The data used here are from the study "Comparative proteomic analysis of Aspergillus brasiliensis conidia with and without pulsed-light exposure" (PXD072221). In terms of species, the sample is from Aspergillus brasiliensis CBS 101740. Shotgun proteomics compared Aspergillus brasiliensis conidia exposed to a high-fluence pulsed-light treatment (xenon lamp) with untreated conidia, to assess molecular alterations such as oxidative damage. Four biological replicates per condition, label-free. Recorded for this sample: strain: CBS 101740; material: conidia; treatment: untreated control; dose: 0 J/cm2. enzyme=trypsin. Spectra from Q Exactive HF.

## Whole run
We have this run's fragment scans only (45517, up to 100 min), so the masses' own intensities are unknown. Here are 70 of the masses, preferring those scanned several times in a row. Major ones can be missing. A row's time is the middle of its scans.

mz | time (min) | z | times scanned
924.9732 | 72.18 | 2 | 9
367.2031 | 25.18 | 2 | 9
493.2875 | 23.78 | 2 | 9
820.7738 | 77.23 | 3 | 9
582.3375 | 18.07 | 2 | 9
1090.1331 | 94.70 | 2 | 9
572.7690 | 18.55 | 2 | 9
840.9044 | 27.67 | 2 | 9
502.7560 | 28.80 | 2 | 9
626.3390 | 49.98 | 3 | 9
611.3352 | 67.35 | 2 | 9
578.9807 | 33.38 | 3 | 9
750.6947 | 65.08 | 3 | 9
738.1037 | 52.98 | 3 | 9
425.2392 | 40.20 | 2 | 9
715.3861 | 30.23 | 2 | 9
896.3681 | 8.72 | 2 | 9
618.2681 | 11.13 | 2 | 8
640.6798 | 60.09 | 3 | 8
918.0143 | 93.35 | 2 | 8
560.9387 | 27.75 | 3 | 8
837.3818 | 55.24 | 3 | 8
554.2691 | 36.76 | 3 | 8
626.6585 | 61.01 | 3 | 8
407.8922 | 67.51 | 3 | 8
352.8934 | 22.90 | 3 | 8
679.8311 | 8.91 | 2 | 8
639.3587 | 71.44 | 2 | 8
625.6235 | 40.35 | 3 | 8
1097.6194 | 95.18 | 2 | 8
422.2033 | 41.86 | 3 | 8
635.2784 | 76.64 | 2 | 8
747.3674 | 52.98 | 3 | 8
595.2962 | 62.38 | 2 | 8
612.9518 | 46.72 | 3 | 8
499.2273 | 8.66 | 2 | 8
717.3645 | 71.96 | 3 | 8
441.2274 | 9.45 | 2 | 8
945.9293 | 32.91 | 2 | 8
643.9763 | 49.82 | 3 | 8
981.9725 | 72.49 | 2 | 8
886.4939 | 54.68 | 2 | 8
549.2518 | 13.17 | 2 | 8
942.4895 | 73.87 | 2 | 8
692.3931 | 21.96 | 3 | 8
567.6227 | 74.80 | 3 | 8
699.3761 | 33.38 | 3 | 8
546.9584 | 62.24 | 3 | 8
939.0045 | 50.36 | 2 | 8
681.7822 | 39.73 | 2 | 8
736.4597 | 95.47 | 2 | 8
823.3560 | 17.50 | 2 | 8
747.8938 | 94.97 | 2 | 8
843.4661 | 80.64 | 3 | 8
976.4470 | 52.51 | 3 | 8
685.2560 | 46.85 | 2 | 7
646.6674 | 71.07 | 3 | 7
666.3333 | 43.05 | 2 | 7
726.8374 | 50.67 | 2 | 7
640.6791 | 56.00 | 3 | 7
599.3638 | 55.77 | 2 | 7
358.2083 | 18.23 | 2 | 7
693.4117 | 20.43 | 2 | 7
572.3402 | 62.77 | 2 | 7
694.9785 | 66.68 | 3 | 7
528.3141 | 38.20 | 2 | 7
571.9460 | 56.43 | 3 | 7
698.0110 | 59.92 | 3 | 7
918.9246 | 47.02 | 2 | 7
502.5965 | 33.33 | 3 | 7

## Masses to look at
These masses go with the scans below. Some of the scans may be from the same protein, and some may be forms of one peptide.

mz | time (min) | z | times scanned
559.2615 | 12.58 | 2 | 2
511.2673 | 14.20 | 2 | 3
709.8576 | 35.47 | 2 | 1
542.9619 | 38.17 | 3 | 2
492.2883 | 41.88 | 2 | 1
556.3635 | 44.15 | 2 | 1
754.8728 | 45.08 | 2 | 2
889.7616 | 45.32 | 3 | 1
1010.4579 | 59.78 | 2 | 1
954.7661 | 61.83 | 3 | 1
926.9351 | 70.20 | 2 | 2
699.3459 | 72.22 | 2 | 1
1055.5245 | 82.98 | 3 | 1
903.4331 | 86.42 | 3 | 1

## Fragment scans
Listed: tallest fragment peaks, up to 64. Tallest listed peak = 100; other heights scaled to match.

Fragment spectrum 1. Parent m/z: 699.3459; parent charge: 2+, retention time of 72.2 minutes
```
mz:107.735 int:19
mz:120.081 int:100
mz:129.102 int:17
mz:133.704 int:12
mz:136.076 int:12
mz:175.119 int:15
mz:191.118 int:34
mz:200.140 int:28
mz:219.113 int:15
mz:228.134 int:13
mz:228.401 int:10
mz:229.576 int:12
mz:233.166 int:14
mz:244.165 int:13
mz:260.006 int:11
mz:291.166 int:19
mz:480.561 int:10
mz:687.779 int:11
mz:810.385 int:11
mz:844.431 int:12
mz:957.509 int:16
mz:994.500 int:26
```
Peptide call: AFGQALDFAWGSK 0.90
Explained peaks:
mz,ion
120.081,immonium F
191.118,a2
994.500,y9
291.166,y3
129.102,y1-H2O
219.113,b2
810.385,y7

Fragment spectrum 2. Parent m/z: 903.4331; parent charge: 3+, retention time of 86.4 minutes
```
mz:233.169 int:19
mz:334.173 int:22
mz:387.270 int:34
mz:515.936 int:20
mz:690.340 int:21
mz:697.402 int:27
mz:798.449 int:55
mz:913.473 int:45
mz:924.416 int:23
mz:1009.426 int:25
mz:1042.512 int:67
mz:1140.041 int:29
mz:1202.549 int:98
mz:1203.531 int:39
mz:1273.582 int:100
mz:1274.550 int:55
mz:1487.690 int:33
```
Peptide call: AVYWSESGELVTLAC(cam)EDTFYVLR 0.90
Explained peaks:
mz,ion
1273.582,y10
1202.549,y9
1042.512,y8
798.449,y6
913.473,y7
387.270,y3
1487.690,y12
697.402,y5
1009.426,b9
334.173,b3

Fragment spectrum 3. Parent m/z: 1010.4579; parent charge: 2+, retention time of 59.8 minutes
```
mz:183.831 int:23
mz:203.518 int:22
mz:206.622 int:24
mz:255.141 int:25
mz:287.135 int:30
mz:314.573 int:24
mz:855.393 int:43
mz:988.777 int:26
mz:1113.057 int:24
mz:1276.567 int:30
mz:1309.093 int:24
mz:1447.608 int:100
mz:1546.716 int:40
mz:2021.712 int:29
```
Peptide call: TGQWVGDC(cam)FIYTNSTNR isolated at M+1 0.90
Explained peaks:
mz,ion
1447.608,y12
855.393,y7
1546.716,y13
287.135,b3

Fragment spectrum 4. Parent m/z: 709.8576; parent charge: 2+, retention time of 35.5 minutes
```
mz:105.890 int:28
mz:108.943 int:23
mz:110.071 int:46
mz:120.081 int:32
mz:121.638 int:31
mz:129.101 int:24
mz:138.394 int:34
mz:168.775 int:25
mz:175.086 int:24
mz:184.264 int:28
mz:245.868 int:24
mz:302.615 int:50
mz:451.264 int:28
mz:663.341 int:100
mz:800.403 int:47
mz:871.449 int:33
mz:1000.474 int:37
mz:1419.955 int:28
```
Peptide call: IASFEAHPDYIR 0.90
Explained peaks:
mz,ion
663.341,y5
800.403,y6
110.071,immonium H
1000.474,y8
871.449,y7
120.081,immonium F
451.264,y3

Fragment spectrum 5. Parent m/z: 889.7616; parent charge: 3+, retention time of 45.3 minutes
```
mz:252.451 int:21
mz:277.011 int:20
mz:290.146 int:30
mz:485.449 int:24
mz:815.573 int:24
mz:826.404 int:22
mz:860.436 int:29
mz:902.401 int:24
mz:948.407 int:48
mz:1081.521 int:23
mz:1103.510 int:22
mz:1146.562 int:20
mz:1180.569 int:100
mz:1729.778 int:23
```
Peptide call: GVNHVDYYPQADKPYLLTTSDDR 0.60 or anything else 0.40
Explained peaks:
mz,ion
1180.569,y10
948.407,b8
290.146,y2
860.436,y15(2+)
1729.778,b15-H2O

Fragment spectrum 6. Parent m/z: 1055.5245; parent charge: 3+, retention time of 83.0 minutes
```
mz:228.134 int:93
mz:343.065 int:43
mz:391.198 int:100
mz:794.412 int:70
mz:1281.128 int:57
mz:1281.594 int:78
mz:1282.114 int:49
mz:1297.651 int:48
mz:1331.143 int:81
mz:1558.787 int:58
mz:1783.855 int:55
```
Peptide call: LNYLVGDQTYTISHFDQ(deam)GMYVLGYLPR 0.40 or LNYLVGDQTYTISHFDQGMYVLGYLPR isolated at M+1 0.20 or anything else 0.40
Explained peaks (first sequence):
mz,ion
391.198,b3
228.134,b2
1331.143,y23(2+)
1281.594,y22(2+)
1783.855,y15
1297.651,y11

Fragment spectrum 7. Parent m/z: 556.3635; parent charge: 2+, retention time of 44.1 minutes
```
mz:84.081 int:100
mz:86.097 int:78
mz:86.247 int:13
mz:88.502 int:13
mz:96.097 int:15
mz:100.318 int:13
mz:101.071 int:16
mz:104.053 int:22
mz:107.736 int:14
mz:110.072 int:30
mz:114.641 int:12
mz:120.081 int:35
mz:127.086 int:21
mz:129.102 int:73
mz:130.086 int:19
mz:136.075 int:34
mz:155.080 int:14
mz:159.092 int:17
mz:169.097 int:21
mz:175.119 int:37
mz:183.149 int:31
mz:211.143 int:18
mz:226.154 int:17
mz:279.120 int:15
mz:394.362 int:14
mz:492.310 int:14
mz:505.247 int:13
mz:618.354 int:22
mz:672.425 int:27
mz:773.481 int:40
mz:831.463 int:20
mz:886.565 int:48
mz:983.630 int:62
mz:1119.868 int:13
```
Peptide call: KPLTGLLTLR 0.90
Explained peaks:
mz,ion
84.081,immonium K-NH3
86.097,immonium L/I
983.630,y9
886.565,y8
773.481,y7
175.119,y1
672.425,y6
226.154,b2
492.310,y9(2+)

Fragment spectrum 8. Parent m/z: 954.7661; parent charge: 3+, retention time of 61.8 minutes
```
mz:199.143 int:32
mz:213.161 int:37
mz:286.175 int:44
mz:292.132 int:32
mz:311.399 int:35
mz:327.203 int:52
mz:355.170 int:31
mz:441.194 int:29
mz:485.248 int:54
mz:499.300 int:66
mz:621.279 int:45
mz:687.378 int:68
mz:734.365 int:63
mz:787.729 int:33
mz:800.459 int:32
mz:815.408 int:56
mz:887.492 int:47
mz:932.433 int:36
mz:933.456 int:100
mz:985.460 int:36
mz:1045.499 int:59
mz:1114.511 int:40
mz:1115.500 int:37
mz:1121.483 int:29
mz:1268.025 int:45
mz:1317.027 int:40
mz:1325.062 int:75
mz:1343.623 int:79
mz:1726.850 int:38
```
Peptide call: YEDLHVDIESTDTPDDESLSTPNLR isolated at M+1 0.90
Explained peaks:
mz,ion
1343.623,y12
687.378,y6
499.300,y4
887.492,y8
1114.511,b9
985.460,b8
800.459,y7

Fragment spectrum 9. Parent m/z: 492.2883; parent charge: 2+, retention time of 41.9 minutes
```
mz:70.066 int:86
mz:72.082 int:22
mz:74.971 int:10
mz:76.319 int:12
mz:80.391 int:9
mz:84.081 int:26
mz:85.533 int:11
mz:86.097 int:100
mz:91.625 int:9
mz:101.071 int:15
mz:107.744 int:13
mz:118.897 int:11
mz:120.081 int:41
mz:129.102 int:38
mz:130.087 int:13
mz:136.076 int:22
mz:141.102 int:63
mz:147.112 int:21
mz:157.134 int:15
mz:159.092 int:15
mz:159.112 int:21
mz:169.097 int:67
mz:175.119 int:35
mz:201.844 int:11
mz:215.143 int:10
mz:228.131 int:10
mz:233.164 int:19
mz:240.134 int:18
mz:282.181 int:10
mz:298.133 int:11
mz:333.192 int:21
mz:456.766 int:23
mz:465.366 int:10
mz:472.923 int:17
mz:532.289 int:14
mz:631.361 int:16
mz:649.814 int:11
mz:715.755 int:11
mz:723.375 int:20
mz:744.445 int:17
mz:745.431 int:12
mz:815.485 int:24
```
Peptide call: APALVAQWK 0.99
Explained peaks:
mz,ion
86.097,immonium L/I
70.066,immonium P
169.097,b2
141.102,a2
129.102,y1-H2O
84.081,immonium K-NH3
815.485,y7
456.766,y8(2+)
72.082,immonium V
333.192,y2
147.112,y1
240.134,b3
744.445,y6
631.361,y5
101.071,immonium Q
159.092,immonium W
532.289,y4
130.087,y1-NH3
282.181,internal PAL

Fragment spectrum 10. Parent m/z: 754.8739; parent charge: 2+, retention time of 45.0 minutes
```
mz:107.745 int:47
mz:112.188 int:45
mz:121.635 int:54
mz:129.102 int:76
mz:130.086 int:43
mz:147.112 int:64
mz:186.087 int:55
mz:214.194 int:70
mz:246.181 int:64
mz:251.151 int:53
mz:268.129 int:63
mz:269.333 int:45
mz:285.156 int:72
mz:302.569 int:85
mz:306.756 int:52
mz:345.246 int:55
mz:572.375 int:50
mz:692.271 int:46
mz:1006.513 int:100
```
Peptide call: QGVAM(ox)GFDDGAVVVK 0.99
Explained peaks:
mz,ion
1006.513,y10
129.102,y1-H2O
285.156,b3
147.112,y1
246.181,y2
268.129,b3-NH3
345.246,y3
186.087,b2
572.375,y6
130.086,y1-NH3

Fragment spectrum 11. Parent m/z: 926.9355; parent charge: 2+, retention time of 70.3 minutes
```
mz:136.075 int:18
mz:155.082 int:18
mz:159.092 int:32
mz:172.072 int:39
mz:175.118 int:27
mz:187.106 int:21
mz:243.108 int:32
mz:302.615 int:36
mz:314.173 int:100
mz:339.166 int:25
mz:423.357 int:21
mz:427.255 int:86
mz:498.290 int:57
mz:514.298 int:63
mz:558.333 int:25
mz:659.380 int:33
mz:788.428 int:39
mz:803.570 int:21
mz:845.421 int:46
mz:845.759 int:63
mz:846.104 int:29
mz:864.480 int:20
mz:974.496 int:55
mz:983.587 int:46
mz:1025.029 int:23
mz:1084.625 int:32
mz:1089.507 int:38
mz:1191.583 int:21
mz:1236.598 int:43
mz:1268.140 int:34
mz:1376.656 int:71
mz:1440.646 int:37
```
Peptide call: GQGGIGM(ox)FDWETGNLVR 0.99
Explained peaks:
mz,ion
1376.656,y12-CH4SO
974.496,y8
1236.598,y10
788.428,y7
1440.646,y12
659.380,y6
159.092,immonium W
243.108,b3
175.118,y1
558.333,y5

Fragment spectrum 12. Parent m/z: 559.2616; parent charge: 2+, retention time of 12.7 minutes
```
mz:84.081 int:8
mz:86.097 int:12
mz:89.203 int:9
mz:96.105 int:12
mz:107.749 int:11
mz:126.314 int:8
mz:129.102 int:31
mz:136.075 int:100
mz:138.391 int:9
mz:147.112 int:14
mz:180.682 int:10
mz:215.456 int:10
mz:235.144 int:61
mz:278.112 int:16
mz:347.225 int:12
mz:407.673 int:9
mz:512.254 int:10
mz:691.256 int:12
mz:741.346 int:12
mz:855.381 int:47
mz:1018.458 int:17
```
Peptide call: VYNYNTSEK 0.99
Explained peaks:
mz,ion
136.075,immonium Y
235.144,a2
855.381,y7
129.102,y1-H2O
1018.458,y8
278.112,internal YN
147.112,y1
741.346,y6
84.081,immonium K-NH3

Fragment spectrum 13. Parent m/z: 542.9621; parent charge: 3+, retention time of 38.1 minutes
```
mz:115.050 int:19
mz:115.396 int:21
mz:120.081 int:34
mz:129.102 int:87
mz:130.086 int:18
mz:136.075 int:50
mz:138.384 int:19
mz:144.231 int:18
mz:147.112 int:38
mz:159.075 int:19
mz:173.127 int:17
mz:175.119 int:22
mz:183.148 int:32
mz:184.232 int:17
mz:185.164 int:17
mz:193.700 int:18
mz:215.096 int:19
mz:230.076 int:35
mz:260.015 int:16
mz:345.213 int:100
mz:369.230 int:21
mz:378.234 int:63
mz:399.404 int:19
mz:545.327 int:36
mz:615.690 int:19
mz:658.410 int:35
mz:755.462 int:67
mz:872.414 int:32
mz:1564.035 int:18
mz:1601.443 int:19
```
Peptide call: GGDASIKDGAPLSLPTK 0.90
Explained peaks:
mz,ion
345.213,y3
129.102,y1-H2O
755.462,y7
378.234,y7(2+)
147.112,y1
545.327,y5
230.076,b3
658.410,y6
872.414,b10
369.230,y7-H2O(2+)
115.050,b2
159.075,internal AS
130.086,y1-NH3

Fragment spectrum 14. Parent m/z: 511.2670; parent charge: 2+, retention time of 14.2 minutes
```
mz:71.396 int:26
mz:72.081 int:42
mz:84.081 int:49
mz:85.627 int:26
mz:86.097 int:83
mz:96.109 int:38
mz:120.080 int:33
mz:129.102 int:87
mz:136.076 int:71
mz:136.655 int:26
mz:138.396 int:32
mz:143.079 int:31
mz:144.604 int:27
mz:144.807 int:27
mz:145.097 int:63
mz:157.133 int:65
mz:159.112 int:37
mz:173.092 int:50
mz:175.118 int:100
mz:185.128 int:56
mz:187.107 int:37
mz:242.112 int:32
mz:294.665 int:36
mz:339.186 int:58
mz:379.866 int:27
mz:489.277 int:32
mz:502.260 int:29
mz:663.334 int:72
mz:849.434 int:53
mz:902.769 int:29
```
Peptide call: TASVSSGLSGR 0.90
Explained peaks:
mz,ion
175.118,y1
86.097,immonium L/I
663.334,y7
145.097,a2
849.434,y9
173.092,b2
72.081,immonium V
187.107,internal SV
159.112,internal SV-CO
489.277,y5
242.112,b3-H2O
502.260,precursor-H2O(2+)

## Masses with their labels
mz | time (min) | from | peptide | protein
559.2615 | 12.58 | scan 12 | VYNYNTSEK | Coatomer subunit beta' (A0A1L9UWZ5)
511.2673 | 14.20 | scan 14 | TASVSSGLSGR | protein kinase C (A0A1L9U914)
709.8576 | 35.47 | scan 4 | IASFEAHPDYIR | Coatomer subunit beta' (A0A1L9UWZ5)
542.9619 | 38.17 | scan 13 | GGDASIKDGAPLSLPTK | Coatomer subunit beta' (A0A1L9UWZ5)
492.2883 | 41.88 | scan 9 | APALVAQWK | Coatomer subunit beta' (A0A1L9UWZ5)
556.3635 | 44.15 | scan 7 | KPLTGLLTLR | protein kinase C (A0A1L9U914)
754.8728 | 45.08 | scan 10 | QGVAM(ox)GFDDGAVVVK | Coatomer subunit beta' (A0A1L9UWZ5)
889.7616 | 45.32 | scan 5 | GVNHVDYYPQADKPYLLTTSDDR (uncertain) | Coatomer subunit beta' (A0A1L9UWZ5), if the peptide is right
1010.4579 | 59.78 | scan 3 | TGQWVGDC(cam)FIYTNSTNR isolated at M+1 | Coatomer subunit beta' (A0A1L9UWZ5)
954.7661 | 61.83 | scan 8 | YEDLHVDIESTDTPDDESLSTPNLR isolated at M+1 | protein kinase C (A0A1L9U914)
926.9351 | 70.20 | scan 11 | GQGGIGM(ox)FDWETGNLVR | Coatomer subunit beta' (A0A1L9UWZ5)
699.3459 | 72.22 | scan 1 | AFGQALDFAWGSK | Coatomer subunit beta' (A0A1L9UWZ5)
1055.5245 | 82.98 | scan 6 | LNYLVGDQTYTISHFDQ(deam)GMYVLGYLPR (only a guess) | Coatomer subunit beta' (A0A1L9UWZ5), if the peptide is right
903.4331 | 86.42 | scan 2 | AVYWSESGELVTLAC(cam)EDTFYVLR | Coatomer subunit beta' (A0A1L9UWZ5)

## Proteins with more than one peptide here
- Scans 1, 2, 3, 4, 9, 10, 11, 12 and 13: 9 peptides of Coatomer subunit beta' (ASPBRDRAFT_51863, A0A1L9UWZ5). These scans cover residues 81-101, 283-297, 328-344, 385-397, 444-460, 468-490, 526-542 and 766-774 of its 872 residues. Scans 5 and 6 may belong here too.
- Scans 7, 8 and 14: 3 peptides of protein kinase C (ASPBRDRAFT_33469, A0A1L9U914). These scans cover residues 230-264 and 611-621 of its 1127 residues.